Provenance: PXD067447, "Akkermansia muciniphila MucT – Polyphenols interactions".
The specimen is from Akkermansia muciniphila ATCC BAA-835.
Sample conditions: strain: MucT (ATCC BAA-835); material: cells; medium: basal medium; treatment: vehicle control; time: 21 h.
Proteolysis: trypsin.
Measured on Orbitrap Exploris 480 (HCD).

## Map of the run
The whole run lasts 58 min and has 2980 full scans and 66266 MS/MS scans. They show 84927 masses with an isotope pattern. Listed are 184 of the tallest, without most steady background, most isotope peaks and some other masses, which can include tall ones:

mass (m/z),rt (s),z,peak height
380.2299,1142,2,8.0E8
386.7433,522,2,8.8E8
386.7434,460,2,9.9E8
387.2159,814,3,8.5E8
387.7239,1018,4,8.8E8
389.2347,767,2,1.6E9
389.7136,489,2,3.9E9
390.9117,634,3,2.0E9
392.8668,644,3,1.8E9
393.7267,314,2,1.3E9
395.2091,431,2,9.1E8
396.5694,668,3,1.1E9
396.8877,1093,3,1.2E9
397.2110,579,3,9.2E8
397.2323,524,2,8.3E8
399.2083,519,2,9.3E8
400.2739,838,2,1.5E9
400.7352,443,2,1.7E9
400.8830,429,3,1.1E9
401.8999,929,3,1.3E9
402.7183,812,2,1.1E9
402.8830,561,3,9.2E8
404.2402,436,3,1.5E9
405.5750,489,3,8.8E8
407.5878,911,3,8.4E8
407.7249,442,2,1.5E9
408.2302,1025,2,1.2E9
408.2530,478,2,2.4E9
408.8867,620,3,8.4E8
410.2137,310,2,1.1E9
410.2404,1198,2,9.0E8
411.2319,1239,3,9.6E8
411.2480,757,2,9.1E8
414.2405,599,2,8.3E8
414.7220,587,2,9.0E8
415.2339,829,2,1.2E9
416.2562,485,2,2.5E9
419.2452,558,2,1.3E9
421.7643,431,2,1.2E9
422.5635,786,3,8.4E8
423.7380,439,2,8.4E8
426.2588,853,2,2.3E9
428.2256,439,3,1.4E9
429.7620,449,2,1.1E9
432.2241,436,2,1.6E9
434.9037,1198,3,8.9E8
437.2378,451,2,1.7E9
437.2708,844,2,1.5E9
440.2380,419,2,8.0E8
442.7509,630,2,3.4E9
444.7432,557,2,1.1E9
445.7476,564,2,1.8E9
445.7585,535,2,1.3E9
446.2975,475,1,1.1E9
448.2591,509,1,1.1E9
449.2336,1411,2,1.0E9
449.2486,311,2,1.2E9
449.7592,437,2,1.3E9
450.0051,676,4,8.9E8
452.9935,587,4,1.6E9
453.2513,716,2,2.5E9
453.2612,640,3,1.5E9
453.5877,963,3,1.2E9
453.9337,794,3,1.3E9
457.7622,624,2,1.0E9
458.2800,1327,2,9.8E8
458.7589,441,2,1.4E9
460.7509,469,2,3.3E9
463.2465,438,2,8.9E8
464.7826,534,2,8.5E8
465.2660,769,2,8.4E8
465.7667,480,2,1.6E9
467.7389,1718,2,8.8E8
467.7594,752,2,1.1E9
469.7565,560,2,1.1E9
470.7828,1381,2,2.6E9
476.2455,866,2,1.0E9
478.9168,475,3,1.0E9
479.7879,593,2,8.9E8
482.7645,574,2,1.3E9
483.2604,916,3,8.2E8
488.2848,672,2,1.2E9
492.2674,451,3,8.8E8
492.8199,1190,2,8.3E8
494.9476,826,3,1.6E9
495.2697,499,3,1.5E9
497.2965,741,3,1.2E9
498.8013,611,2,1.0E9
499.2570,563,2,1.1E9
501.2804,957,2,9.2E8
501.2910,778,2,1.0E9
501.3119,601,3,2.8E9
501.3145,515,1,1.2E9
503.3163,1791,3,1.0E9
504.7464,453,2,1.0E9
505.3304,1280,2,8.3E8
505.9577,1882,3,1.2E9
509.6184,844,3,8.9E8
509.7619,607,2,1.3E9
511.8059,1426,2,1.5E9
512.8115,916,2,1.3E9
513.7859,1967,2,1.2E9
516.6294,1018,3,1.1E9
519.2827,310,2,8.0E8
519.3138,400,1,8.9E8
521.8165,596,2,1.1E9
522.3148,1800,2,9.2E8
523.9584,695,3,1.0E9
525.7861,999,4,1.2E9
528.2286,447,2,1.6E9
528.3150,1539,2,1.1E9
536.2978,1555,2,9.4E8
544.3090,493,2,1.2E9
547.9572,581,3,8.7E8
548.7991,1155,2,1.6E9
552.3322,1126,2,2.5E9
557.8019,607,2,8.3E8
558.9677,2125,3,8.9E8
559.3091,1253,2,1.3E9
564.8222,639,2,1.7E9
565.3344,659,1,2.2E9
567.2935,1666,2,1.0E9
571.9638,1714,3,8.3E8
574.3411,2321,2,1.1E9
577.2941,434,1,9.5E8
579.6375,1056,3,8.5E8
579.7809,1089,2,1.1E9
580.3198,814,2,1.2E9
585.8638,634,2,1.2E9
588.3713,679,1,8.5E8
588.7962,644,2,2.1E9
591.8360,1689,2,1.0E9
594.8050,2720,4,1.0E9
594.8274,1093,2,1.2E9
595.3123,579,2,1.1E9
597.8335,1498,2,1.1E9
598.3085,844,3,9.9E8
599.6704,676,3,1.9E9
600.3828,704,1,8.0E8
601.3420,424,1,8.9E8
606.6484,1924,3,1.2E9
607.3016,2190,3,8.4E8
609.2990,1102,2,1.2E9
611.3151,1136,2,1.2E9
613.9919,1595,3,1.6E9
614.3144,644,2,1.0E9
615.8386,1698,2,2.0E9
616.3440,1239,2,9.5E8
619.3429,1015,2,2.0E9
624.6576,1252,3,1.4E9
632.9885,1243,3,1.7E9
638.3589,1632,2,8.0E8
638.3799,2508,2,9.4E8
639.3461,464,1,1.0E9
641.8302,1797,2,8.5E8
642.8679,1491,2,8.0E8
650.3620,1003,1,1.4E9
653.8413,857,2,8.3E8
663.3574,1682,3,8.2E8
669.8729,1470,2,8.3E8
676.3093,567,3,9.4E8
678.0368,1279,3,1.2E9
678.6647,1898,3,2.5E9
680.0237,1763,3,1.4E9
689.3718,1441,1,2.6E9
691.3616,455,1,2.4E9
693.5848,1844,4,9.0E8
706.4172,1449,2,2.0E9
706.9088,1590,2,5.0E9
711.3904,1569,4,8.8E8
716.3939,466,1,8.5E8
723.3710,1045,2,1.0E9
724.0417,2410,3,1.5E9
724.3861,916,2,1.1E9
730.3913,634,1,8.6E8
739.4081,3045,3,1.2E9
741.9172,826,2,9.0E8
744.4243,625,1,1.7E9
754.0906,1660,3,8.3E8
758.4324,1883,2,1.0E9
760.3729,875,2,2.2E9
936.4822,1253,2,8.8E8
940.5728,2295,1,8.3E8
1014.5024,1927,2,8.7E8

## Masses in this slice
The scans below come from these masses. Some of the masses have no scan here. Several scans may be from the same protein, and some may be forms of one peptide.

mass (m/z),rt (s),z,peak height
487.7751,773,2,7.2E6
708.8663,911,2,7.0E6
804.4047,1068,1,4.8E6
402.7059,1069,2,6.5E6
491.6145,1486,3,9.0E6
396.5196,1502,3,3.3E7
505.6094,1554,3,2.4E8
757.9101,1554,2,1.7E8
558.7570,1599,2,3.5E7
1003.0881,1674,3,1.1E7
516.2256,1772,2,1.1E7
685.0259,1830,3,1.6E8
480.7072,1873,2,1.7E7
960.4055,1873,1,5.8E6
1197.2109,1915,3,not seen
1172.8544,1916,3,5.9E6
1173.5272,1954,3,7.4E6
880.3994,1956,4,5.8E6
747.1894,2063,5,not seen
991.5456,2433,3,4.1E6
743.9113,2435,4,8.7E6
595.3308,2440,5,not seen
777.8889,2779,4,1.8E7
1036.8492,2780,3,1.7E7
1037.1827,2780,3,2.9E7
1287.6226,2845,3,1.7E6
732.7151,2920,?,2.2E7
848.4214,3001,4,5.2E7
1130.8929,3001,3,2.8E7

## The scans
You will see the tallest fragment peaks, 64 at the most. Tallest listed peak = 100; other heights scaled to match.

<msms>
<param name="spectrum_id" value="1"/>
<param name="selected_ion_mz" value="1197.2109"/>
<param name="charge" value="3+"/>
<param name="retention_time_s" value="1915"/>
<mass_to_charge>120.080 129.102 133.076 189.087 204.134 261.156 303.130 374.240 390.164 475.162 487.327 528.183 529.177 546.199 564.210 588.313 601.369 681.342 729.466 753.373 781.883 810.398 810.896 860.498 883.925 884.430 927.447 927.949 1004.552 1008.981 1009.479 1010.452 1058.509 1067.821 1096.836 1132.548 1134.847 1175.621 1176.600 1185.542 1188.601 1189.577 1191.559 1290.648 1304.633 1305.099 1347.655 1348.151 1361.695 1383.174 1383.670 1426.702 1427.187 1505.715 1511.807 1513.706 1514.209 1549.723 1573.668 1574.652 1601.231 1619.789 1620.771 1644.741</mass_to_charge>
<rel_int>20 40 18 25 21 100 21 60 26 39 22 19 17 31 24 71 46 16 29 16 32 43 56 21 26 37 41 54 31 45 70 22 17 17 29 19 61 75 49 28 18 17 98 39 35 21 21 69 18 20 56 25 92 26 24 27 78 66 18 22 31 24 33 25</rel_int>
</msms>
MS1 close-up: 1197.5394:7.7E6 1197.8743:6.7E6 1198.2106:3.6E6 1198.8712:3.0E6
Hits: {"STNSCAC(+71.04)SASTDKFVYSFGGGSADGNGSMKNLLGGK": 0.70, "something else": 0.30}
From: Pyruvate, phosphate dikinase (Amuc_1974, B2UNS1), if the peptide is right
Fragment matches: 120.080 (immonium F) | 129.102 (y1-H2O) | 189.087 (b2) | 204.134 (y2) | 261.156 (y3) | 303.130 (b3) | 374.240 (y4) | 390.164 (b4) | 475.162 (b5-H2O) | 487.327 (y5) | 546.199 (b6-H2O) | 564.210 (b6) | 588.313 (y12²⁺) | 601.369 (y6) | 681.342 (y14²⁺) | 729.466 (y7) | 753.373 (y16²⁺) | 781.883 (y17²⁺) | 810.398 (y18²⁺) | 810.896 (y18²⁺ 13C) | 860.498 (y8) | 883.925 (y19²⁺) | 884.430 (y19²⁺ 13C) | 927.447 (y20²⁺) | 927.949 (y20²⁺ 13C) | 1004.552 (y10) | 1008.981 (y21²⁺) | 1009.479 (y21²⁺ 13C) | 1058.509 (y22²⁺) | 1175.621 (y12) | 1290.648 (y13) | 1347.655 (y27²⁺) | 1361.695 (y14) | 1383.174 (y28²⁺) | 1383.670 (y28²⁺ 13C) | 1426.702 (y29²⁺) | 1505.715 (y16) | 1513.706 (y30²⁺) | 1514.209 (y30²⁺ 13C) | 1573.668 (b15) | 1619.789 (y18)

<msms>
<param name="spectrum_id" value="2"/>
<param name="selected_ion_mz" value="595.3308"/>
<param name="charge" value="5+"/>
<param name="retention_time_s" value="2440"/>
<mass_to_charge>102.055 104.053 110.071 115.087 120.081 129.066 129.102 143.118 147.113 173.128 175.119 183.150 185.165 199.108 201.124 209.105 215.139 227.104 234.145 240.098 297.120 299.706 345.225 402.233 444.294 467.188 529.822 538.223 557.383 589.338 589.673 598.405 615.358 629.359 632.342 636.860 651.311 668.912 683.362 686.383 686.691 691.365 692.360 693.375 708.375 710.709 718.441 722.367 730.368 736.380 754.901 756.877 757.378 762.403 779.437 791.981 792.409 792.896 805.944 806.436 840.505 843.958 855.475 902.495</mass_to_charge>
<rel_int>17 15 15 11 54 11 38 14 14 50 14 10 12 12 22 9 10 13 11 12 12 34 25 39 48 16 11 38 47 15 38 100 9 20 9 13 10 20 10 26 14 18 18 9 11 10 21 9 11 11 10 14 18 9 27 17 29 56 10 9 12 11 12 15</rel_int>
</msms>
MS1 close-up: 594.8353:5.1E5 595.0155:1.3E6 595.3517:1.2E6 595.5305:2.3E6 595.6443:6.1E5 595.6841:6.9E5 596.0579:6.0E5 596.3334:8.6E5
Hits: {"EGIAKMEQILGRKFGDTEAMPLLVAVR": 0.60, "something else": 0.40}
From: Pyruvate, phosphate dikinase (Amuc_1974, B2UNS1), if the peptide is right
Fragment matches: 102.055 (a1) | 104.053 (immonium M) | 120.081 (immonium F) | 175.119 (y1) | 345.225 (y3) | 444.294 (y4) | 557.383 (y5) | 692.360 (b19³⁺)

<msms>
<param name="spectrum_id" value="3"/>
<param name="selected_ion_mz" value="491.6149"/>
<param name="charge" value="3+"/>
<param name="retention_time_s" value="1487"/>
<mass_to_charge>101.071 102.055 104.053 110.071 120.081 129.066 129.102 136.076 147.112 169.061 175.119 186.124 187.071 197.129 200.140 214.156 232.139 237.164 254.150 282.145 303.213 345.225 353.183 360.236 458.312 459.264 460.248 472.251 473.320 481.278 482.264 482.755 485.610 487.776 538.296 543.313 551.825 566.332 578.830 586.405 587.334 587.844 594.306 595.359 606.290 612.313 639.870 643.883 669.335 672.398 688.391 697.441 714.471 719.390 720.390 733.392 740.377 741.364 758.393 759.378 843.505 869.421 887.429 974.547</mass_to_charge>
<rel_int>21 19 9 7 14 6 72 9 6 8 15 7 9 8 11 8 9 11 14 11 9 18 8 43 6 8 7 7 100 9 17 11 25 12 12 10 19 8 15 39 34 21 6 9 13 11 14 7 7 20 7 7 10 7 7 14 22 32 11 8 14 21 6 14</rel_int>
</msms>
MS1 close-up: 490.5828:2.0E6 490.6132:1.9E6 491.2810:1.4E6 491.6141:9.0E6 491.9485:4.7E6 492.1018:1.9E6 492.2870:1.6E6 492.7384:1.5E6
Hits: {"EGIAKMEQILGRK": 0.99}
From: Pyruvate, phosphate dikinase (Amuc_1974, B2UNS1)
Fragment matches: 101.071 (immonium Q) | 102.055 (a1) | 104.053 (immonium M) | 129.102 (y1-H2O) | 147.112 (y1) | 169.061 (b2-H2O) | 187.071 (b2) | 200.140 (internal AK) | 237.164 (y4²⁺) | 282.145 (b3-H2O) | 303.213 (y2) | 353.183 (b4-H2O) | 360.236 (y3) | 473.320 (y4) | 481.278 (b5-H2O) | 482.264 (b5-NH3) | 485.610 (parent-H2O³⁺) | 487.776 (y8²⁺) | 543.313 (y9-NH3²⁺) | 551.825 (y9²⁺) | 578.830 (y10-NH3²⁺) | 586.405 (y5) | 612.313 (b6-H2O) | 643.883 (y11²⁺) | 672.398 (y12²⁺) | 697.441 (y6-NH3) | 741.364 (b7-H2O) | 759.378 (b7) | 843.505 (y7) | 869.421 (b8-H2O) | 887.429 (b8) | 974.547 (y8)

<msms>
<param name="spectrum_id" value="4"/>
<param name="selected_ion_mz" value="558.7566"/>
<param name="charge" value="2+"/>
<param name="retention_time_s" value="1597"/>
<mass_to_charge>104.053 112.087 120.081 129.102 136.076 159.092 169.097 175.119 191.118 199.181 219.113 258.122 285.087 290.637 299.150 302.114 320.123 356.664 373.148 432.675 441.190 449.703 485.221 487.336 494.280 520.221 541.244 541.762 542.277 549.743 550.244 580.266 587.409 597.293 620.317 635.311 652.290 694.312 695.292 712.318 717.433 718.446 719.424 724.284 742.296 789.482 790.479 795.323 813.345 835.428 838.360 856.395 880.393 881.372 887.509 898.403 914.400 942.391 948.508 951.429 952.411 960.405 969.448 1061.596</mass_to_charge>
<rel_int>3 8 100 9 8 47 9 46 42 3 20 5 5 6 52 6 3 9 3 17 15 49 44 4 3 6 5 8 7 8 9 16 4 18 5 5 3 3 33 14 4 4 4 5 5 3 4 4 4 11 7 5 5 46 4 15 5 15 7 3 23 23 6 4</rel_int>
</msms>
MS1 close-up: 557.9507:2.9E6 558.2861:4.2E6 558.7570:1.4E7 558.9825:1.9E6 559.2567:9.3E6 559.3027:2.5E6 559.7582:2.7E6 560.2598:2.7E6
Hits: {"FAWDCYRR": 0.99}
From: Pyruvate, phosphate dikinase (Amuc_1974, B2UNS1)
Fragment matches: 112.087 (immonium R-NH3) | 120.081 (immonium F) | 136.076 (immonium Y) | 159.092 (immonium W) | 175.119 (y1) | 191.118 (a2) | 219.113 (b2) | 258.122 (internal AW) | 290.637 (y4-NH3²⁺) | 299.150 (y4²⁺) | 302.114 (internal WD) | 356.664 (y5²⁺) | 373.148 (internal AWD) | 441.190 (y6-NH3²⁺) | 449.703 (y6²⁺) | 485.221 (y7²⁺) | 494.280 (y3) | 520.221 (b4) | 550.244 (parent-NH3²⁺) | 580.266 (y4-NH3) | 597.293 (y4) | 694.312 (y5-H2O) | 695.292 (y5-NH3) | 712.318 (y5) | 880.393 (y6-H2O) | 881.372 (y6-NH3) | 898.403 (y6) | 914.400 (a7) | 942.391 (b7) | 951.429 (y7-H2O) | 952.411 (y7-NH3) | 969.448 (y7)

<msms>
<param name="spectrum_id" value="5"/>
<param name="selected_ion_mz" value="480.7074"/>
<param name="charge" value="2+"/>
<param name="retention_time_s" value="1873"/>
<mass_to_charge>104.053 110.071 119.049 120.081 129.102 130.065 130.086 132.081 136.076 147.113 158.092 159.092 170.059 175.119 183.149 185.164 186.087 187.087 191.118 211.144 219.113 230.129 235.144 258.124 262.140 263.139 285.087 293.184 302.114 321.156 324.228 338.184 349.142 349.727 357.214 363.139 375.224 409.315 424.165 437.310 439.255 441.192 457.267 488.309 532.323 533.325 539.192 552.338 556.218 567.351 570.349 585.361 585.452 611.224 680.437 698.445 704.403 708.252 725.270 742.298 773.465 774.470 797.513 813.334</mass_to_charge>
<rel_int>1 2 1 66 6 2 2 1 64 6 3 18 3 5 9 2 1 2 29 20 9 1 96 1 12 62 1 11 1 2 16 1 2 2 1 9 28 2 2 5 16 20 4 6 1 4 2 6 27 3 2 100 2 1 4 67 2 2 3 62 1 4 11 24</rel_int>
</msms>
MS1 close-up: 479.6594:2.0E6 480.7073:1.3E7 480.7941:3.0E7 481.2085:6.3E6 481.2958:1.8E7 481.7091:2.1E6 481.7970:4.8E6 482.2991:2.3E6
Against scan 4, the neutral mass is about 156.10 Da lighter. The peaks in common include scan 4's b2 and y1. Shifted by that mass: that scan's y3 to 338.184 (y2 here), y4 to 441.192 (y3 here), y5 to 556.218 (y4 here), y6 to 742.298 (y5 here), y7 to 813.334 (y6 here).
Hits: {"FAWDCYR": 0.99}
From: Pyruvate, phosphate dikinase (Amuc_1974, B2UNS1)
Fragment matches: 120.081 (immonium F) | 136.076 (immonium Y) | 158.092 (y1-NH3) | 159.092 (immonium W) | 175.119 (y1) | 191.118 (a2) | 219.113 (b2) | 321.156 (y2-NH3) | 338.184 (y2) | 363.139 (y5-NH3²⁺) | 424.165 (y3-NH3) | 441.192 (y3) | 539.192 (y4-NH3) | 556.218 (y4) | 725.270 (y5-NH3) | 742.298 (y5) | 813.334 (y6)
Likely interfering peptide: YVIPIIDK/2 at m/z 480.79, with 147.113 (y1) | 262.140 (y2) | 263.139 (b2) | 375.224 (y3) | 488.309 (y4) | 585.361 (y5) | 698.445 (y6) | 797.513 (y7)

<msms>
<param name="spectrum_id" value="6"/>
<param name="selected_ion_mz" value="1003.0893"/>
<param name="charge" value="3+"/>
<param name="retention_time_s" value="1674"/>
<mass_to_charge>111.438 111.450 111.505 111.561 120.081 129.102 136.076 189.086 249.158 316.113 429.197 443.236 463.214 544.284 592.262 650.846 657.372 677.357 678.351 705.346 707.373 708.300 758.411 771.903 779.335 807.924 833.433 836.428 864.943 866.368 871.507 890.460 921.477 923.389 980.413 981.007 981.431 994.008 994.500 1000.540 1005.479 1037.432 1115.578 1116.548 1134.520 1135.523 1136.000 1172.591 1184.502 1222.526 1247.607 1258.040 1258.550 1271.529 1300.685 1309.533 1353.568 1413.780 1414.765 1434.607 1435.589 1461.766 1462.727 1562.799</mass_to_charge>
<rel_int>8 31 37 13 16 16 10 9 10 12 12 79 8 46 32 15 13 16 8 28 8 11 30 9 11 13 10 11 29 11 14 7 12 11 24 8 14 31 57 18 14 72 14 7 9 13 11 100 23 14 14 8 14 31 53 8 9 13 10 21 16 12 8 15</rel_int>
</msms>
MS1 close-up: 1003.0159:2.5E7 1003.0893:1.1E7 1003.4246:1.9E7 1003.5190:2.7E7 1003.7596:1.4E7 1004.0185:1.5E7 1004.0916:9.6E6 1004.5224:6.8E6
Hits: {"STNSCAC(+71.04)SASTDKFVYSFGGGSADGNGSMK": 0.35, "something else": 0.65}
From: Pyruvate, phosphate dikinase (Amuc_1974, B2UNS1), if the peptide is right
Fragment matches: 120.081 (immonium F) | 129.102 (y1-H2O) | 136.076 (immonium Y) | 189.086 (b2) | 708.300 (y7) | 779.335 (y8) | 866.368 (y9) | 923.389 (y10) | 980.413 (y11) | 1037.432 (y12) | 1135.523 (y23²⁺) | 1184.502 (y13) | 1222.526 (y24²⁺) | 1258.040 (y25²⁺) | 1258.550 (y25²⁺ 13C) | 1271.529 (y14) | 1309.533 (y26²⁺) | 1434.607 (y15)

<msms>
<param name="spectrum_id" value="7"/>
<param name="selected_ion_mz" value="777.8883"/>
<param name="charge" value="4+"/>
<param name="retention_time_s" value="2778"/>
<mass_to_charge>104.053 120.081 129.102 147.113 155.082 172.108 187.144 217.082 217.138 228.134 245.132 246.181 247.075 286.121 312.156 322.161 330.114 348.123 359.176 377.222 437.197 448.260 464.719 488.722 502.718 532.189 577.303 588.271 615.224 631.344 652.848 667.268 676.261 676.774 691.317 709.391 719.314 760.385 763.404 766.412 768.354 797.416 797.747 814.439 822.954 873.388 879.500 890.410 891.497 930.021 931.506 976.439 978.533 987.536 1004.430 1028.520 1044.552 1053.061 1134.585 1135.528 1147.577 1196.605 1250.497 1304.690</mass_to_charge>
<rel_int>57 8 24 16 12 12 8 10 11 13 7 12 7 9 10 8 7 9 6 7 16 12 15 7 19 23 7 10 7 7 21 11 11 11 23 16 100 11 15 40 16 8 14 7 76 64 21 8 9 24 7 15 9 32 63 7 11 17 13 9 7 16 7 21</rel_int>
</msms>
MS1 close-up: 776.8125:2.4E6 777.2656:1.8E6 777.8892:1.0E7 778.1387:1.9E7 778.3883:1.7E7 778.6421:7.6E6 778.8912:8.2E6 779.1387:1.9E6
Hits: {"SGARESMPGMMDTILNLGLNEKSVEAMVK": 0.99}
From: Pyruvate, phosphate dikinase (Amuc_1974, B2UNS1)
Fragment matches: 104.053 (immonium M) | 129.102 (y1-H2O) | 147.113 (y1) | 155.082 (internal PG) | 217.082 (internal ES) | 228.134 (internal LN) | 246.181 (y2) | 247.075 (internal MD) | 286.121 (internal MPG) | 330.114 (internal ESM-H2O) | 348.123 (internal ESM) | 377.222 (y3) | 437.197 (b9²⁺) | 448.260 (y4) | 502.718 (b10²⁺) | 532.189 (internal PGMMD) | 577.303 (y5) | 588.271 (b6) | 652.848 (y12²⁺) | 667.268 (b13-H2O²⁺) | 691.317 (a7) | 709.391 (y13²⁺) | 719.314 (b7) | 763.404 (y7) | 766.412 (y14²⁺) | 797.416 (y22³⁺) | 797.747 (y22³⁺ 13C) | 814.439 (y15-NH3²⁺) | 822.954 (y15²⁺) | 873.388 (b9) | 879.500 (y16²⁺) | 891.497 (y8) | 930.021 (y17²⁺) | 976.439 (a10) | 978.533 (y18-H2O²⁺) | 987.536 (y18²⁺) | 1004.430 (b10) | 1053.061 (y19²⁺) | 1134.585 (y10) | 1250.497 (b12) | 1304.690 (y12)

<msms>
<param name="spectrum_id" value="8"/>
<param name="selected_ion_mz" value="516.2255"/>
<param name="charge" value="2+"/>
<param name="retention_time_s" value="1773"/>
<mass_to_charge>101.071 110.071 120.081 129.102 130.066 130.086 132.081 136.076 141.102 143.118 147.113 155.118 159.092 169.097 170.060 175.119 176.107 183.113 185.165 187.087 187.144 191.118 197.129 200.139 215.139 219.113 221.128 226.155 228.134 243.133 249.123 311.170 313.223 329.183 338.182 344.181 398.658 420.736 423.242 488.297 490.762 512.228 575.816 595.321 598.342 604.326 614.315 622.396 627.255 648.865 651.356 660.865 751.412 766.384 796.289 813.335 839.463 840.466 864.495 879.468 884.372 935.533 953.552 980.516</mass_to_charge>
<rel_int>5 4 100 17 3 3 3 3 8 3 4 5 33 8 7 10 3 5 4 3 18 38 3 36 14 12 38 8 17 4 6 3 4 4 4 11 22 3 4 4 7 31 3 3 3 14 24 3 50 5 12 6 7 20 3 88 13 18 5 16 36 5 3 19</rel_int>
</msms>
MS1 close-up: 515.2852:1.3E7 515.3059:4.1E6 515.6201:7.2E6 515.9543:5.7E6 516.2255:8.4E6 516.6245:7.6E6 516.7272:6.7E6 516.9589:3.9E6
Against scan 5, this peptide measures about 71.04 Da heavier. The peaks in common include that scan's b2, y1 and y2. Shifted by that mass: that scan's y3 to 512.228, y4 to 627.255, y5 to 813.335, y6 to 884.372.
Hits: {"FAWDC(+71.04)YR": 0.90}
From: Pyruvate, phosphate dikinase (Amuc_1974, B2UNS1)
Fragment matches: 120.081 (immonium F) | 136.076 (immonium Y) | 159.092 (immonium W) | 175.119 (y1) | 191.118 (a2) | 219.113 (b2) | 338.182 (y2) | 398.658 (y5-NH3²⁺) | 512.228 (y3) | 627.255 (y4) | 813.335 (y5) | 884.372 (y6)

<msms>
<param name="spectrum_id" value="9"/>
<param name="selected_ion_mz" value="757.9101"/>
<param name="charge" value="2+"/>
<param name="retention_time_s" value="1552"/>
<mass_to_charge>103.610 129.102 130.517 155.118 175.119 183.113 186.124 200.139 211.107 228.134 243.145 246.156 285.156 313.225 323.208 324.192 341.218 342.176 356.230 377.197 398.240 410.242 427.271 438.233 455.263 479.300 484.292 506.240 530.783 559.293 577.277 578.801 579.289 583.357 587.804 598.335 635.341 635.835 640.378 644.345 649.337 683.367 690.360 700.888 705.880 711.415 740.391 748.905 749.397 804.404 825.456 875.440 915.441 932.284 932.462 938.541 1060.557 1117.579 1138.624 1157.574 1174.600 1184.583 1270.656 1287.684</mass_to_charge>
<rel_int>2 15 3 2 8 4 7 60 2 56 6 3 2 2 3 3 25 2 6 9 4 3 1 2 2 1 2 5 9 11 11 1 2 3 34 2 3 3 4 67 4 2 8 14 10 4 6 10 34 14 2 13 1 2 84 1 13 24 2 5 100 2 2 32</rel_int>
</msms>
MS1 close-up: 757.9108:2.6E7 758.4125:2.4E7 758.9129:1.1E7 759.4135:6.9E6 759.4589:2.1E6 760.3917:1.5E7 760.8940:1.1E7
Hits: {"NLLGGKGANLAEMAR": 0.99}
From: Pyruvate, phosphate dikinase (Amuc_1974, B2UNS1)
Fragment matches: 175.119 (y1) | 186.124 (internal GK) | 200.139 (a2) | 211.107 (b2-NH3) | 228.134 (b2) | 243.145 (internal GGK) | 246.156 (y2) | 313.225 (a3) | 323.208 (b3-H2O) | 324.192 (b3-NH3) | 341.218 (b3) | 356.230 (internal LGGK) | 377.197 (y3) | 398.240 (b4) | 438.233 (b5-NH3) | 455.263 (b5) | 506.240 (y4) | 530.783 (y10²⁺) | 559.293 (y11²⁺) | 577.277 (y5) | 578.801 (y12-H2O²⁺) | 579.289 (y12-NH3²⁺) | 583.357 (b6) | 587.804 (y12²⁺) | 635.341 (b13²⁺) | 635.835 (y13-NH3²⁺) | 640.378 (b7) | 644.345 (y13²⁺) | 690.360 (y6) | 700.888 (y14²⁺) | 711.415 (b8) | 748.905 (parent-H2O²⁺) | 749.397 (parent-NH3²⁺) | 804.404 (y7) | 825.456 (b9) | 875.440 (y8) | 915.441 (y9-NH3) | 932.462 (y9) | 938.541 (b10) | 1060.557 (y10) | 1117.579 (y11) | 1138.624 (b12) | 1157.574 (y12-NH3) | 1174.600 (y12) | 1270.656 (y13-NH3) | 1287.684 (y13)

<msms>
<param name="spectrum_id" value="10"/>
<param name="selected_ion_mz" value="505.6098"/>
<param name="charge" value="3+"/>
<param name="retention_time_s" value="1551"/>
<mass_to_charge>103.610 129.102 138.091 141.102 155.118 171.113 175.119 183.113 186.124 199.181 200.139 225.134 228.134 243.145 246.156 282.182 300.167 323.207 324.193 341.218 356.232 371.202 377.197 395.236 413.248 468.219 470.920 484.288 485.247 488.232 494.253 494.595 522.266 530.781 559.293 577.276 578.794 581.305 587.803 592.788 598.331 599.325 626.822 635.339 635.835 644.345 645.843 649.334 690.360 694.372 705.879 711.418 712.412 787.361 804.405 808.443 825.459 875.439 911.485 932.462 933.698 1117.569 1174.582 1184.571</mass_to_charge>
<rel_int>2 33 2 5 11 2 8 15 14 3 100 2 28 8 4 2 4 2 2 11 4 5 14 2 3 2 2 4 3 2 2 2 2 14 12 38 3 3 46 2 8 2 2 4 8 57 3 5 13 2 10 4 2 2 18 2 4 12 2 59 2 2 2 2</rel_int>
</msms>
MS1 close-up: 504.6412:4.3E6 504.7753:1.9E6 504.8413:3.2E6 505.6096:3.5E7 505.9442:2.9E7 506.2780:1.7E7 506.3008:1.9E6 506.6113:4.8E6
Same neutral mass as scan 9, in a different charge state and at about the same time. The peaks in common include scan 9's y7, y8, y9, y10²⁺, y11, y11²⁺, y12²⁺ and y13²⁺.
Hits: {"NLLGGKGANLAEMAR": 0.99}
From: Pyruvate, phosphate dikinase (Amuc_1974, B2UNS1)
Fragment matches: 171.113 (internal LG) | 175.119 (y1) | 186.124 (internal GK) | 200.139 (a2) | 228.134 (b2) | 243.145 (internal GGK) | 246.156 (y2) | 300.167 (internal GGKG) | 323.207 (b3-H2O) | 324.193 (b3-NH3) | 341.218 (b3) | 356.232 (internal LGGK) | 371.202 (internal KGAN) | 377.197 (y3) | 488.232 (y4-H2O) | 522.266 (y10-NH3²⁺) | 530.781 (y10²⁺) | 559.293 (y11²⁺) | 577.276 (y5) | 578.794 (y12-H2O²⁺) | 587.803 (y12²⁺) | 626.822 (b13-NH3²⁺) | 635.339 (b13²⁺) | 635.835 (y13-NH3²⁺) | 644.345 (y13²⁺) | 690.360 (y6) | 711.418 (b8) | 804.405 (y7) | 825.459 (b9) | 875.439 (y8) | 932.462 (y9) | 1117.569 (y11)

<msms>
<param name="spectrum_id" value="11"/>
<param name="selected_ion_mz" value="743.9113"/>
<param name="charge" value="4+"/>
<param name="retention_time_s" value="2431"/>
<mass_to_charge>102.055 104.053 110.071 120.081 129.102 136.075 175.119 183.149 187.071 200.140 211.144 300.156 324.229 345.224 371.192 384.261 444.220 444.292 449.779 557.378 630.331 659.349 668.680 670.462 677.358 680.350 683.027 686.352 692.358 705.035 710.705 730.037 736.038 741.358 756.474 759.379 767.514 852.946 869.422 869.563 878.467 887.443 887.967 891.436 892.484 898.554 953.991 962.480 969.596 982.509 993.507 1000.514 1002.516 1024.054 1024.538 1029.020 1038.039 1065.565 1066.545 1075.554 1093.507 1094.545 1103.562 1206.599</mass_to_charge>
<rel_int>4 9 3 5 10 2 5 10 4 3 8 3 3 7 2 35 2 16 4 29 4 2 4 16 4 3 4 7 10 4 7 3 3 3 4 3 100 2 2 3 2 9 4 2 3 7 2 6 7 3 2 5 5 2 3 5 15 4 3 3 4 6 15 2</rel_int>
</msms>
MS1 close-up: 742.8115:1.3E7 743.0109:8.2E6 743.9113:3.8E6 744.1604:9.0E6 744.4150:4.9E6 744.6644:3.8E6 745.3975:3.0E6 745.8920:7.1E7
Hits: {"EGIAKMEQILGRKFGDTEAMPLLVAVR": 0.99}
From: Pyruvate, phosphate dikinase (Amuc_1974, B2UNS1)
Fragment matches: 102.055 (a1) | 104.053 (immonium M) | 120.081 (immonium F) | 175.119 (y1) | 183.149 (internal PL-CO) | 187.071 (b2) | 200.140 (internal AK) | 211.144 (internal PL) | 300.156 (b3) | 324.229 (internal PLL) | 345.224 (y3) | 371.192 (b4) | 384.261 (y7²⁺) | 444.220 (b8²⁺) | 444.292 (y4) | 449.779 (y8²⁺) | 557.378 (y5) | 630.331 (b6) | 668.680 (b18³⁺) | 670.462 (y6) | 677.358 (y13-H2O²⁺) | 692.358 (b19³⁺) | 736.038 (b20³⁺) | 741.358 (b7-H2O) | 767.514 (y7) | 869.422 (b8-H2O) | 878.467 (b16-H2O²⁺) | 898.554 (y8) | 969.596 (y9) | 982.509 (b9-H2O) | 993.507 (b18-H2O²⁺) | 1000.514 (b9) | 1002.516 (b18²⁺) | 1029.020 (b19-H2O²⁺) | 1038.039 (b19²⁺) | 1094.545 (b20-H2O²⁺) | 1103.562 (b20²⁺)

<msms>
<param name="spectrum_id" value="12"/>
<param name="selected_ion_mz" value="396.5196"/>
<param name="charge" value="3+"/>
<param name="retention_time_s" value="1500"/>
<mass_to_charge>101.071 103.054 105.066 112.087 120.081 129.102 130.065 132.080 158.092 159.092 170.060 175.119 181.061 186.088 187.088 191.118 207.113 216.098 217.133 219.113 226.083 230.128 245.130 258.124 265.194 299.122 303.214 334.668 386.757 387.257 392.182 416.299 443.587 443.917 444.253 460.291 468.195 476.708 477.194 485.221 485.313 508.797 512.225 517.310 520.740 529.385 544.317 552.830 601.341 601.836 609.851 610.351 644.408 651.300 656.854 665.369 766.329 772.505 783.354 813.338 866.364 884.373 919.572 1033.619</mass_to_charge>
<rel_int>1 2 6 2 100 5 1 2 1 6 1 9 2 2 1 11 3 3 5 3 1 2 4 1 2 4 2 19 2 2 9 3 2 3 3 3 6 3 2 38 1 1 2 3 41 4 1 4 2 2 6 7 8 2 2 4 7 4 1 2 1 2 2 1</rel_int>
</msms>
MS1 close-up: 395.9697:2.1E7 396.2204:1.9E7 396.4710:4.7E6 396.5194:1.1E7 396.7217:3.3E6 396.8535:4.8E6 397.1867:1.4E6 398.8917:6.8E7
Compared with scan 4, the neutral mass is about 71.04 Da heavier. Shared peaks include scan 4's b2 and y1. Shifted by that mass, divided by the ion's charge: scan 4's y4²⁺ to 334.668, y5 to 783.354, y5²⁺ to 392.182, y6²⁺ to 485.221, y7²⁺ to 520.740.
Hits: {"FAWDC(+71.04)YRR": 0.70, "something else": 0.30}
From: Pyruvate, phosphate dikinase (Amuc_1974, B2UNS1), if the peptide is right
Fragment matches: 112.087 (immonium R-NH3) | 120.081 (immonium F) | 158.092 (y1-NH3) | 159.092 (immonium W) | 175.119 (y1) | 191.118 (a2) | 219.113 (b2) | 230.128 (internal AW-CO) | 258.124 (internal AW) | 334.668 (y4²⁺) | 392.182 (y5²⁺) | 476.708 (y6-NH3²⁺) | 485.221 (y6²⁺) | 512.225 (y7-NH3²⁺) | 520.740 (y7²⁺) | 651.300 (y4-NH3) | 766.329 (y5-NH3) | 783.354 (y5)

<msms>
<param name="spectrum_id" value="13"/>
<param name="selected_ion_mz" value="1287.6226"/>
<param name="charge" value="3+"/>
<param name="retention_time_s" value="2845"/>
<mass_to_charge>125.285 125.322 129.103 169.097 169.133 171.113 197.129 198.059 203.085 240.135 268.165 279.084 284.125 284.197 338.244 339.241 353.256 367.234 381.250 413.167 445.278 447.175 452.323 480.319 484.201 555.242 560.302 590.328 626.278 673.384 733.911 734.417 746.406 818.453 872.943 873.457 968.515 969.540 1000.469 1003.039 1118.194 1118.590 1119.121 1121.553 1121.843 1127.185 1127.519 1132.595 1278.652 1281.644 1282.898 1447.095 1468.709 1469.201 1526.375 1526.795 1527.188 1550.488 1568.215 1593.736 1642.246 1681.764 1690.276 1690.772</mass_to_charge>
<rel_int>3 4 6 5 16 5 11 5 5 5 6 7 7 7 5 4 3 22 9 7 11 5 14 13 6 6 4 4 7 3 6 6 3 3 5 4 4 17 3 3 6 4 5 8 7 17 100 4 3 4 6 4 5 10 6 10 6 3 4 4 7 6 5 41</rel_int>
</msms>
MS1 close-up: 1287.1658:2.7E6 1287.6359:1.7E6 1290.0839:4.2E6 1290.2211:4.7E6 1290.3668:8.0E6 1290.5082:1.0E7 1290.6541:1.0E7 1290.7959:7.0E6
Hits: {"IGLPVPPGFTITTEVCTYYYDHGCTYPAQLDAQVK": 0.90}
From: Pyruvate, phosphate dikinase (Amuc_1974, B2UNS1)
Fragment matches: 129.103 (y1-H2O) | 171.113 (b2) | 284.197 (b3) | 353.256 (a4) | 381.250 (b4) | 445.278 (y4) | 452.323 (a5) | 480.319 (b5) | 560.302 (y5) | 673.384 (y6) | 969.540 (y9) | 1132.595 (y10)

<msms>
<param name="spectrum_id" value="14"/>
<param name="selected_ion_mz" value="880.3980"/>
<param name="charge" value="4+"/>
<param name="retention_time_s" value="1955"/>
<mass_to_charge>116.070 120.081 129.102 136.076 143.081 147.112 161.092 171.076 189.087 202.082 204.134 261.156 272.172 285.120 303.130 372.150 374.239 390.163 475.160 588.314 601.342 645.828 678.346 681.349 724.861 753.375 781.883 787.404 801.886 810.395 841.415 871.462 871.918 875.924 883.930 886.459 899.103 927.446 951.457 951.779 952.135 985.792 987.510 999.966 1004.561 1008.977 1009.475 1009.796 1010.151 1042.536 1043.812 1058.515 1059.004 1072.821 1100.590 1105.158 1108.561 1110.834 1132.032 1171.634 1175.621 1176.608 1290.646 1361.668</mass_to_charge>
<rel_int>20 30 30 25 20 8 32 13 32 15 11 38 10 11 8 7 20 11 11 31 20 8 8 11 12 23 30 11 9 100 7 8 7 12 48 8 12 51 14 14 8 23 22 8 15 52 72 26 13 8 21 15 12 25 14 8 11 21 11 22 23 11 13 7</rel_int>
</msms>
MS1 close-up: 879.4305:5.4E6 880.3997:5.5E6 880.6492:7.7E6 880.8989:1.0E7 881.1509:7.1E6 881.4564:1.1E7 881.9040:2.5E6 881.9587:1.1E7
Hits: {"STNSCACSASTDKFVYSFGGGSADGNGSMKNLLGGK": 0.99}
From: Pyruvate, phosphate dikinase (Amuc_1974, B2UNS1)
Fragment matches: 120.081 (immonium F) | 129.102 (y1-H2O) | 136.076 (immonium Y) | 147.112 (y1) | 161.092 (a2) | 171.076 (b2-H2O) | 189.087 (b2) | 202.082 (internal NS) | 204.134 (y2) | 261.156 (y3) | 285.120 (b3-H2O) | 303.130 (b3) | 372.150 (b4-H2O) | 374.239 (y4) | 390.163 (b4) | 475.160 (b5-H2O) | 588.314 (y12²⁺) | 645.828 (y13²⁺) | 681.349 (y14²⁺) | 724.861 (y15²⁺) | 753.375 (y16²⁺) | 781.883 (y17²⁺) | 801.886 (y18-NH3²⁺) | 810.395 (y18²⁺) | 883.930 (y19²⁺) | 927.446 (y20²⁺) | 951.457 (y29³⁺) | 985.792 (y30³⁺) | 999.966 (y21-H2O²⁺) | 1004.561 (y10) | 1008.977 (y21²⁺) | 1009.475 (y31³⁺) | 1043.812 (y32³⁺) | 1058.515 (y22²⁺) | 1072.821 (y33³⁺) | 1100.590 (y11-H2O) | 1110.834 (y34³⁺) | 1175.621 (y12) | 1290.646 (y13)

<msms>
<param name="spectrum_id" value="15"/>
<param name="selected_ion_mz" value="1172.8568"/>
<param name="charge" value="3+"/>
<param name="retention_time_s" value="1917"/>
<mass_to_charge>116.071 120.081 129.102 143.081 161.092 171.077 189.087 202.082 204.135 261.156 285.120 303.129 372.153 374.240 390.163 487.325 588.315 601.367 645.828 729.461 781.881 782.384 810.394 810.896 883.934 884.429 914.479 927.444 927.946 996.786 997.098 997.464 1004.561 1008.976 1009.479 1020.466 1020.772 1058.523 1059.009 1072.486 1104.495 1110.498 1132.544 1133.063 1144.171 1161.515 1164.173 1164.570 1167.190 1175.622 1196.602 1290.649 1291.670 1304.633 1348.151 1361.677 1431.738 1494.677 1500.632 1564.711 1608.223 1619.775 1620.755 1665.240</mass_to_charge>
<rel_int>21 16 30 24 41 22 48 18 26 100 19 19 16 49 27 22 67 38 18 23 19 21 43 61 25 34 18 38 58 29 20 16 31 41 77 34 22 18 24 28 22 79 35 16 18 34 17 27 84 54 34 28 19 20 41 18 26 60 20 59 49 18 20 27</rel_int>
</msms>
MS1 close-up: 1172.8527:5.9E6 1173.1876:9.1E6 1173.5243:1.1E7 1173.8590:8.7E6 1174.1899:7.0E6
Hits: no peptide assigned

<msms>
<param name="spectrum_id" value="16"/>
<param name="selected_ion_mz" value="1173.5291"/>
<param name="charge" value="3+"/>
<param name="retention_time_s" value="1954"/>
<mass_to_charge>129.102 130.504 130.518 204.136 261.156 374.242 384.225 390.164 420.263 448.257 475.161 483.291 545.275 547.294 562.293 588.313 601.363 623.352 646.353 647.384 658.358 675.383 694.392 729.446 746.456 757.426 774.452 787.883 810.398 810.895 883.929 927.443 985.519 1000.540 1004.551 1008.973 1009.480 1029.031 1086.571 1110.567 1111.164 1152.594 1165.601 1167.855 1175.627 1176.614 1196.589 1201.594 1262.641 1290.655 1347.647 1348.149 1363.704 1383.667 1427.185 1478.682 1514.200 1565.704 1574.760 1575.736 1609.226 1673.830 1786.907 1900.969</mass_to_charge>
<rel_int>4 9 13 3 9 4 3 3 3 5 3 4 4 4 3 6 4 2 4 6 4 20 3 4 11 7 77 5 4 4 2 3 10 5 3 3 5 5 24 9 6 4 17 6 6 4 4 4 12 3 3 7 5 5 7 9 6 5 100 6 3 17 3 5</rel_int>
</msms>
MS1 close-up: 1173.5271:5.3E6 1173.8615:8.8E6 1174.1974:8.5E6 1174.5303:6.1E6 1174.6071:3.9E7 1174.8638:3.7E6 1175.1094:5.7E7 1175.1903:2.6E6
The same neutral mass as scan 14, in a different charge state and at about the same time. Shared peaks include scan 14's y10, y12, y12²⁺, y13, y18²⁺, y19²⁺, y20²⁺ and y21²⁺.
Hits: {"STNSCACSASTDKFVYSFGGGSADGNGSMKNLLGGK": 0.90}
From: Pyruvate, phosphate dikinase (Amuc_1974, B2UNS1)
Fragment matches: 129.102 (y1-H2O) | 204.136 (y2) | 261.156 (y3) | 374.242 (y4) | 390.164 (b4) | 475.161 (b5-H2O) | 588.313 (y12²⁺) | 601.363 (y6) | 810.398 (y18²⁺) | 810.895 (y18²⁺ 13C) | 883.929 (y19²⁺) | 927.443 (y20²⁺) | 1004.551 (y10) | 1008.973 (y21²⁺) | 1009.480 (y21²⁺ 13C) | 1167.855 (parent-NH3³⁺) | 1175.627 (y12) | 1290.655 (y13) | 1347.647 (y27²⁺) | 1348.149 (y27²⁺ 13C)

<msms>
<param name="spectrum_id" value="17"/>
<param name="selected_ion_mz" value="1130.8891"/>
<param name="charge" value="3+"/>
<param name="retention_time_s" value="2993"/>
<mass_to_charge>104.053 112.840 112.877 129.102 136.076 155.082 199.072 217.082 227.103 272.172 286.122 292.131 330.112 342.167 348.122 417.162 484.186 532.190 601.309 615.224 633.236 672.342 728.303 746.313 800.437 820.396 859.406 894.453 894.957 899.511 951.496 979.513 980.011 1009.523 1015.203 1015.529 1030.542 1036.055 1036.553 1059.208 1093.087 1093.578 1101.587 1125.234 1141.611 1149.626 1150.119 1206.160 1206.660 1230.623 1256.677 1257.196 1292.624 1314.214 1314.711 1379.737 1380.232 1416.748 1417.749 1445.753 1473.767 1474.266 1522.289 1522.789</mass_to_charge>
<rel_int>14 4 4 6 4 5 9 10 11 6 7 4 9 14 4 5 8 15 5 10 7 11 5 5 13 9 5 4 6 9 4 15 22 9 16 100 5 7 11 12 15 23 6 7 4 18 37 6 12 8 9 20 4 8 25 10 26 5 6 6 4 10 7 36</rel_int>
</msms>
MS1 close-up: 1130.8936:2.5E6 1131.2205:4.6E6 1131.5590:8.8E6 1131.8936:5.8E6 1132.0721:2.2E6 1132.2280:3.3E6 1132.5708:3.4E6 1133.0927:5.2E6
Hits: {"ESMPGMMDTILNLGLNEKSVEAMVKATNNPR": 0.99}
From: Pyruvate, phosphate dikinase (Amuc_1974, B2UNS1)
Fragment matches: 104.053 (immonium M) | 199.072 (b2-H2O) | 217.082 (b2) | 272.172 (y2) | 286.122 (internal MPG) | 330.112 (b3-H2O) | 348.122 (b3) | 417.162 (internal MPGM) | 484.186 (b5-H2O) | 532.190 (internal PGMMD) | 601.309 (y5) | 615.224 (b6-H2O) | 633.236 (b6) | 672.342 (y6) | 800.437 (y7) | 894.453 (y16²⁺) | 894.957 (y16²⁺ 13C) | 899.511 (y8) | 979.513 (y18²⁺) | 980.011 (y18²⁺ 13C) | 1030.542 (y9) | 1036.055 (y19²⁺) | 1036.553 (y19²⁺ 13C) | 1093.087 (y20²⁺) | 1101.587 (y10) | 1125.234 (parent-NH3³⁺) | 1149.626 (y21²⁺) | 1150.119 (y21²⁺ 13C) | 1206.160 (y22²⁺) | 1206.660 (y22²⁺ 13C) | 1230.623 (y11) | 1256.677 (y23²⁺) | 1314.214 (y24²⁺) | 1379.737 (y25²⁺) | 1380.232 (y25²⁺ 13C) | 1416.748 (y13) | 1417.749 (y13 13C) | 1473.767 (y27²⁺) | 1474.266 (y27²⁺ 13C) | 1522.289 (y28²⁺)

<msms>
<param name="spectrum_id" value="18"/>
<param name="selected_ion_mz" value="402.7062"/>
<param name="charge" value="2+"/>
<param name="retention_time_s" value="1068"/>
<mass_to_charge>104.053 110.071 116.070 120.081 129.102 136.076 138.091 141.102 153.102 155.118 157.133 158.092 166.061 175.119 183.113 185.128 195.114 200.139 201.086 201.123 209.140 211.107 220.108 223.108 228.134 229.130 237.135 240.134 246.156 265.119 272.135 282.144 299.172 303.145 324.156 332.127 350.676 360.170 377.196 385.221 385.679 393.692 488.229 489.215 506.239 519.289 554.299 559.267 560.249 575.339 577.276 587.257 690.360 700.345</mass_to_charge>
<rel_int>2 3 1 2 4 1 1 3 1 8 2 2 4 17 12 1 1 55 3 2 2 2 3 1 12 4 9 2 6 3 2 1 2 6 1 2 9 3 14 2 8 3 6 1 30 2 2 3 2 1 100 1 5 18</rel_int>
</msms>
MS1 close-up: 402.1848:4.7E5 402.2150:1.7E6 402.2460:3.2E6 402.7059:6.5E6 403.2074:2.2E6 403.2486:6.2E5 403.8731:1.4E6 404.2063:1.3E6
Relative to scan 9, the neutral mass is about 710.41 Da lighter. Shared peaks include that scan's b2, y1, y2, y3, y4, y5 and y6.
Hits: {"NLAEMAR": 0.99}
From: Pyruvate, phosphate dikinase (Amuc_1974, B2UNS1)
Fragment matches: 104.053 (immonium M) | 157.133 (internal LA-CO) | 158.092 (y1-NH3) | 175.119 (y1) | 185.128 (internal LA) | 200.139 (a2) | 201.086 (internal AE) | 211.107 (b2-NH3) | 228.134 (b2) | 229.130 (y2-NH3) | 246.156 (y2) | 282.144 (b3-NH3) | 299.172 (b3) | 332.127 (internal AEM) | 360.170 (y3-NH3) | 377.196 (y3) | 488.229 (y4-H2O) | 489.215 (y4-NH3) | 506.239 (y4) | 559.267 (y5-H2O) | 560.249 (y5-NH3) | 577.276 (y5) | 690.360 (y6)

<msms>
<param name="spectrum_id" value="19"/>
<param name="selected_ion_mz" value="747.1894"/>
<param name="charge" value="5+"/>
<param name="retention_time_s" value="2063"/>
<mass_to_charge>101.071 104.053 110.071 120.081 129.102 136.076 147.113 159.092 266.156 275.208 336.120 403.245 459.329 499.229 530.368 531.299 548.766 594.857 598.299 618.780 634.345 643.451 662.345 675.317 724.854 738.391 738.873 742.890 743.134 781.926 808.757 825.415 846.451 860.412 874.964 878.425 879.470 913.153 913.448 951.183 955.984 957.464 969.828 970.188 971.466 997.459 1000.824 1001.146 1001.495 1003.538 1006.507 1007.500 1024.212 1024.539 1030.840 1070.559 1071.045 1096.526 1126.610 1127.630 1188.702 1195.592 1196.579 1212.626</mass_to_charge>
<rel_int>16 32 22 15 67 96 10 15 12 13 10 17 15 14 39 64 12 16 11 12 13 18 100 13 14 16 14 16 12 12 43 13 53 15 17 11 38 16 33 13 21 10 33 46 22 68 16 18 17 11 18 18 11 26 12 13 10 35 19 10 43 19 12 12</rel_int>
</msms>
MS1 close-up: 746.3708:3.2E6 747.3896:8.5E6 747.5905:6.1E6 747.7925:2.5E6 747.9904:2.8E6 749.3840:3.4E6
Hits: {"RFVQMYGDVVLGVQKTPDEDHEPFETAIAAIKK": 0.99}
From: Pyruvate, phosphate dikinase (Amuc_1974, B2UNS1)
Fragment matches: 101.071 (immonium Q) | 104.053 (immonium M) | 110.071 (immonium H) | 120.081 (immonium F) | 129.102 (y1-H2O) | 136.076 (immonium Y) | 147.113 (y1) | 266.156 (b4²⁺) | 275.208 (y2) | 336.120 (internal YGD) | 403.245 (b3) | 459.329 (y4) | 499.229 (b8²⁺) | 530.368 (y5) | 531.299 (b4) | 548.766 (b9²⁺) | 594.857 (y11²⁺) | 598.299 (b10²⁺) | 643.451 (y6) | 662.345 (b5) | 808.757 (y22³⁺) | 825.415 (b6) | 846.451 (y23³⁺) | 879.470 (y24³⁺) | 955.984 (y17²⁺) | 969.828 (y27³⁺) | 997.459 (b8) | 1006.507 (y18²⁺) | 1024.212 (y28³⁺) | 1024.539 (y28³⁺ 13C) | 1070.559 (y19²⁺) | 1096.526 (b9) | 1188.702 (y11) | 1195.592 (b10) | 1212.626 (y22²⁺)

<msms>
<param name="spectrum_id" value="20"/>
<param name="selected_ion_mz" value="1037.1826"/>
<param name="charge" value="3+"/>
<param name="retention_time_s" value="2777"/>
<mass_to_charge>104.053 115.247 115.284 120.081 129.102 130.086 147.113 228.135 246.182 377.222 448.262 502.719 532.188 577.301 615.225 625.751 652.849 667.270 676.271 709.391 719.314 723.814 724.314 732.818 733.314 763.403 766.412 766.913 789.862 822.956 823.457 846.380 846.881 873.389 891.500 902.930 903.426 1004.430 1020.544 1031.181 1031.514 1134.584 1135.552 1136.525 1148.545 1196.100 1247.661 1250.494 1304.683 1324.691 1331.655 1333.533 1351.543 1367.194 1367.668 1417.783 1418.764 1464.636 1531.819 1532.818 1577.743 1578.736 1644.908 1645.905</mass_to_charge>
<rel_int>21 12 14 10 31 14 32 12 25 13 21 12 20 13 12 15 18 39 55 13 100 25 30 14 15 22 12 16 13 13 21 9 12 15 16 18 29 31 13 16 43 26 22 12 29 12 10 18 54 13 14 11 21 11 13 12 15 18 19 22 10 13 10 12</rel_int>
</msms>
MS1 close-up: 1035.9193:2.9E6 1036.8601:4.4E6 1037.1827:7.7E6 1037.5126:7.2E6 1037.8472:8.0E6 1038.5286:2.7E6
Hits: {"SGARESMPGMMDTILNLGLNEKSVEAMVK picked at isotope +1": 0.90}
From: Pyruvate, phosphate dikinase (Amuc_1974, B2UNS1)
Fragment matches: 104.053 (immonium M) | 129.102 (y1-H2O) | 130.086 (y1-NH3) | 147.113 (y1) | 228.135 (internal LN) | 246.182 (y2) | 377.222 (y3) | 448.262 (y4) | 502.719 (b10²⁺) | 532.188 (internal PGMMD) | 577.301 (y5) | 625.751 (b12²⁺) | 652.849 (y12²⁺) | 667.270 (b13-H2O²⁺) | 676.271 (b13²⁺) | 709.391 (y13²⁺) | 719.314 (b7) | 723.814 (b14-H2O²⁺) | 724.314 (b14-NH3²⁺) | 732.818 (b14²⁺) | 733.314 (b14²⁺ 13C) | 763.403 (y7) | 766.412 (y14²⁺) | 766.913 (y14²⁺ 13C) | 822.956 (y15²⁺) | 823.457 (y15²⁺ 13C) | 846.380 (b16²⁺) | 846.881 (b16²⁺ 13C) | 873.389 (b9) | 891.500 (y8) | 902.930 (b17²⁺) | 903.426 (b17²⁺ 13C) | 1004.430 (b10) | 1020.544 (y9) | 1031.181 (parent-NH3³⁺) | 1031.514 (parent-NH3³⁺ 13C) | 1134.584 (y10) | 1247.661 (y11) | 1250.494 (b12) | 1304.683 (y12) | 1333.533 (b13-H2O) | 1351.543 (b13) | 1417.783 (y13) | 1464.636 (b14) | 1531.819 (y14) | 1532.818 (y14 13C) | 1644.908 (y15) | 1645.905 (y15 13C)

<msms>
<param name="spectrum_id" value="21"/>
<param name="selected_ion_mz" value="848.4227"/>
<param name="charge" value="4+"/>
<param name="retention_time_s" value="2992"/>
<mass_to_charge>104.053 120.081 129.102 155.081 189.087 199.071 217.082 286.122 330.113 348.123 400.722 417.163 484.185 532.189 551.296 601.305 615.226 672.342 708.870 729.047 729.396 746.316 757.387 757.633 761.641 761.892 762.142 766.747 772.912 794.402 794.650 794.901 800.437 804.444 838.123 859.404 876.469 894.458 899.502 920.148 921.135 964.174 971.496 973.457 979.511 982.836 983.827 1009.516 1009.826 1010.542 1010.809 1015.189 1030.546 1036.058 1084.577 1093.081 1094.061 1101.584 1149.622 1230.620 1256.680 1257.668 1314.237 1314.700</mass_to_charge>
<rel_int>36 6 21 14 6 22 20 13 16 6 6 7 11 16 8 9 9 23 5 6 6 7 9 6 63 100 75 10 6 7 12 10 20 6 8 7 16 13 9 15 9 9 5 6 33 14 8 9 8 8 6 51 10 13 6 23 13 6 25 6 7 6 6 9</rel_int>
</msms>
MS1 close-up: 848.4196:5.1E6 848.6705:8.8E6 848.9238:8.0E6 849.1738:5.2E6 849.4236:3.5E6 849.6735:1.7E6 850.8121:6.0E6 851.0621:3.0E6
The same neutral mass as scan 17, in a different charge state and at about the same time. Shared peaks include scan 17's y10, y11, y16²⁺, y18²⁺, y19²⁺, y20²⁺, y21²⁺ and y23²⁺.
Hits: {"ESMPGMMDTILNLGLNEKSVEAMVKATNNPR": 0.99}
From: Pyruvate, phosphate dikinase (Amuc_1974, B2UNS1)
Fragment matches: 104.053 (immonium M) | 155.081 (internal PG) | 189.087 (a2) | 199.071 (b2-H2O) | 217.082 (b2) | 286.122 (internal MPG) | 330.113 (b3-H2O) | 348.123 (b3) | 400.722 (y7²⁺) | 417.163 (internal MPGM) | 484.185 (b5-H2O) | 532.189 (internal PGMMD) | 551.296 (y10²⁺) | 601.305 (y5) | 615.226 (b6-H2O) | 672.342 (y6) | 708.870 (y13²⁺) | 729.047 (y20³⁺) | 761.641 (y28⁴⁺) | 761.892 (y28⁴⁺ 13C) | 762.142 (y28⁴⁺ 13C2) | 766.747 (y21³⁺) | 772.912 (y14²⁺) | 794.402 (y29⁴⁺) | 794.650 (y29⁴⁺ 13C) | 794.901 (y29⁴⁺ 13C2) | 800.437 (y7) | 804.444 (y22³⁺) | 838.123 (y23³⁺) | 876.469 (y24³⁺) | 894.458 (y16²⁺) | 899.502 (y8) | 920.148 (y25³⁺) | 979.511 (y18²⁺) | 982.836 (y27³⁺) | 1015.189 (y28³⁺) | 1030.546 (y9) | 1036.058 (y19²⁺) | 1093.081 (y20²⁺) | 1101.584 (y10) | 1149.622 (y21²⁺) | 1230.620 (y11) | 1256.680 (y23²⁺)

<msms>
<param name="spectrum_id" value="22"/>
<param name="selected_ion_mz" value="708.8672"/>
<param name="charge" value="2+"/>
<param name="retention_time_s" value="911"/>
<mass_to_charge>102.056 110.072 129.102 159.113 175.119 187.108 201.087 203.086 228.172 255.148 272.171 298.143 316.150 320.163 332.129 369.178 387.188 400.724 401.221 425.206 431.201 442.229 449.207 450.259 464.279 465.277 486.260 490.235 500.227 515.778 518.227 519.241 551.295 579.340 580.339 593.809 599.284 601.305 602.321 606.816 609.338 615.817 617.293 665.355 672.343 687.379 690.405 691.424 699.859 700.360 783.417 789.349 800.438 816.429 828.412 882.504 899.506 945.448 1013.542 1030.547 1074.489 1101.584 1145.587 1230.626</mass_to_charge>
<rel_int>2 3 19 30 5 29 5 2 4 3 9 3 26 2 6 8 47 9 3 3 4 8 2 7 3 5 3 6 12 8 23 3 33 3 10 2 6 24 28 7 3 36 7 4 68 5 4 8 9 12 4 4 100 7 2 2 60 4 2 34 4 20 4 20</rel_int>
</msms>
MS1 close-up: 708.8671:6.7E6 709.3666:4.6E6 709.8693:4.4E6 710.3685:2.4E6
Against scan 17, this peptide measures about 1973.93 Da lighter. Recurring here: that scan's y2, y5, y6, y7, y8, y9, y10 and y11.
Hits: {"SVEAMVKATNNPR": 0.99}
From: Pyruvate, phosphate dikinase (Amuc_1974, B2UNS1)
Fragment matches: 102.056 (immonium E) | 159.113 (a2) | 175.119 (y1) | 187.108 (b2) | 201.087 (internal EA) | 203.086 (internal AM) | 228.172 (internal VK) | 255.148 (y2-NH3) | 272.171 (y2) | 298.143 (b3-H2O) | 316.150 (b3) | 332.129 (internal EAM) | 369.178 (b4-H2O) | 387.188 (b4) | 400.724 (y7²⁺) | 450.259 (y8²⁺) | 490.235 (a5) | 515.778 (y9²⁺) | 518.227 (b5) | 551.295 (y10²⁺) | 599.284 (b6-H2O) | 601.305 (y5) | 606.816 (y11-H2O²⁺) | 615.817 (y11²⁺) | 617.293 (b6) | 665.355 (y12²⁺) | 672.343 (y6) | 699.859 (parent-H2O²⁺) | 700.360 (parent-NH3²⁺) | 783.417 (y7-NH3) | 800.438 (y7) | 816.429 (b8) | 899.506 (y8) | 1030.547 (y9) | 1101.584 (y10) | 1230.626 (y11)

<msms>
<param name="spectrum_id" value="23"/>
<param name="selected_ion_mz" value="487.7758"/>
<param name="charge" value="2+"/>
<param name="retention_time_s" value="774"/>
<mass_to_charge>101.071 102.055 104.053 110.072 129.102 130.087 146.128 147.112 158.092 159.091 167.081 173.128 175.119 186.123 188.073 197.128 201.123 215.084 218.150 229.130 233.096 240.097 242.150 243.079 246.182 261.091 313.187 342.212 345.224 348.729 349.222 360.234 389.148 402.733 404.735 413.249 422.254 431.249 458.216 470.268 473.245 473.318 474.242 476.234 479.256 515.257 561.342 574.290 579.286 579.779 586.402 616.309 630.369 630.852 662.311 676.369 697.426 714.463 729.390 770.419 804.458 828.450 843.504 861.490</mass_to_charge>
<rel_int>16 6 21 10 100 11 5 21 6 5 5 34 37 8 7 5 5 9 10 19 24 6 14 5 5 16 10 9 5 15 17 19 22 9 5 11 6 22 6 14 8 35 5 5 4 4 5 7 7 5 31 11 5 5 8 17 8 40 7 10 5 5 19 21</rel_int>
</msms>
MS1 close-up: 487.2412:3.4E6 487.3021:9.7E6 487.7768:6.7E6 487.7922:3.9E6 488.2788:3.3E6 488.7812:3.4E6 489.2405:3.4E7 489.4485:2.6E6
Against scan 3, this peptide measures about 498.29 Da lighter. Shared peaks include that scan's y1, y3, y4, y5 and y7. Moved by the same mass: scan 3's b7 to 261.091 (b2 here), b8 to 389.148 (b3 here).
Hits: {"MEQILGRK": 0.99}
From: Pyruvate, phosphate dikinase (Amuc_1974, B2UNS1)
Fragment matches: 101.071 (immonium Q) | 102.055 (immonium E) | 104.053 (immonium M) | 129.102 (y1-H2O) | 130.087 (y1-NH3) | 147.112 (y1) | 233.096 (a2) | 243.079 (b2-H2O) | 261.091 (b2) | 349.222 (y6-NH3²⁺) | 360.234 (y3) | 389.148 (b3) | 413.249 (y7-H2O²⁺) | 422.254 (y7²⁺) | 473.318 (y4) | 479.256 (parent-NH3²⁺) | 586.402 (y5) | 697.426 (y6-NH3) | 714.463 (y6) | 843.504 (y7)
Likely interfering peptide: IGKDAMIVK/2 at m/z 487.79, with 246.182 (y2) | 561.342 (y5) | 616.309 (b6) | 676.369 (y6) | 729.390 (b7) | 804.458 (y7) | 861.490 (y8)

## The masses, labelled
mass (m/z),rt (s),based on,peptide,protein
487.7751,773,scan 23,MEQILGRK,"Pyruvate, phosphate dikinase (B2UNS1)"
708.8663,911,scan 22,SVEAMVKATNNPR,"Pyruvate, phosphate dikinase (B2UNS1)"
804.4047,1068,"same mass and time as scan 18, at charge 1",NLAEMAR,"Pyruvate, phosphate dikinase (B2UNS1)"
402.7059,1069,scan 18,NLAEMAR,"Pyruvate, phosphate dikinase (B2UNS1)"
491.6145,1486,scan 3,EGIAKMEQILGRK,"Pyruvate, phosphate dikinase (B2UNS1)"
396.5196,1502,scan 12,FAWDC(+71.04)YRR (uncertain),"Pyruvate, phosphate dikinase (B2UNS1), if the peptide is right"
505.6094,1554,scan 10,NLLGGKGANLAEMAR,"Pyruvate, phosphate dikinase (B2UNS1)"
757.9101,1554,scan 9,NLLGGKGANLAEMAR,"Pyruvate, phosphate dikinase (B2UNS1)"
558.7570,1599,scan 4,FAWDCYRR,"Pyruvate, phosphate dikinase (B2UNS1)"
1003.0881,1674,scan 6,STNSCAC(+71.04)SASTDKFVYSFGGGSADGNGSMK (only a guess),"Pyruvate, phosphate dikinase (B2UNS1), if the peptide is right"
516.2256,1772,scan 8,FAWDC(+71.04)YR,"Pyruvate, phosphate dikinase (B2UNS1)"
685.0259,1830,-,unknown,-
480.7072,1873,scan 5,FAWDCYR,"Pyruvate, phosphate dikinase (B2UNS1)"
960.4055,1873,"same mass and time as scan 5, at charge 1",FAWDCYR,"Pyruvate, phosphate dikinase (B2UNS1)"
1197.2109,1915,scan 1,STNSCAC(+71.04)SASTDKFVYSFGGGSADGNGSMKNLLGGK (uncertain),"Pyruvate, phosphate dikinase (B2UNS1), if the peptide is right"
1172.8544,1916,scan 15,unknown,-
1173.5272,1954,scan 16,STNSCACSASTDKFVYSFGGGSADGNGSMKNLLGGK,"Pyruvate, phosphate dikinase (B2UNS1)"
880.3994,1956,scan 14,STNSCACSASTDKFVYSFGGGSADGNGSMKNLLGGK,"Pyruvate, phosphate dikinase (B2UNS1)"
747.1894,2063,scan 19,RFVQMYGDVVLGVQKTPDEDHEPFETAIAAIKK,"Pyruvate, phosphate dikinase (B2UNS1)"
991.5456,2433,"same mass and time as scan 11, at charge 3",EGIAKMEQILGRKFGDTEAMPLLVAVR,"Pyruvate, phosphate dikinase (B2UNS1)"
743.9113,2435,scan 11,EGIAKMEQILGRKFGDTEAMPLLVAVR,"Pyruvate, phosphate dikinase (B2UNS1)"
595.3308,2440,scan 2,EGIAKMEQILGRKFGDTEAMPLLVAVR (uncertain),"Pyruvate, phosphate dikinase (B2UNS1), if the peptide is right"
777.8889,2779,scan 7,SGARESMPGMMDTILNLGLNEKSVEAMVK,"Pyruvate, phosphate dikinase (B2UNS1)"
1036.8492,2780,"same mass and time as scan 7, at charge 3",SGARESMPGMMDTILNLGLNEKSVEAMVK,"Pyruvate, phosphate dikinase (B2UNS1)"
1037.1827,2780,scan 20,SGARESMPGMMDTILNLGLNEKSVEAMVK picked at isotope +1,"Pyruvate, phosphate dikinase (B2UNS1)"
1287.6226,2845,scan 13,IGLPVPPGFTITTEVCTYYYDHGCTYPAQLDAQVK,"Pyruvate, phosphate dikinase (B2UNS1)"
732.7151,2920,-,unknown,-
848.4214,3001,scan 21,ESMPGMMDTILNLGLNEKSVEAMVKATNNPR,"Pyruvate, phosphate dikinase (B2UNS1)"
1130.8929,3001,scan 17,ESMPGMMDTILNLGLNEKSVEAMVKATNNPR,"Pyruvate, phosphate dikinase (B2UNS1)"

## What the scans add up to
- Scans 3, 4, 5, 7, 8, 9, 10, 11, 13, 14, 16, 17, 18, 19, 20, 21, 22 and 23: 13 peptides of Pyruvate, phosphate dikinase (Amuc_1974, B2UNS1). These scans cover residues 2-183 of its 914 residues. Scans 1, 2, 6 and 12 may belong here too.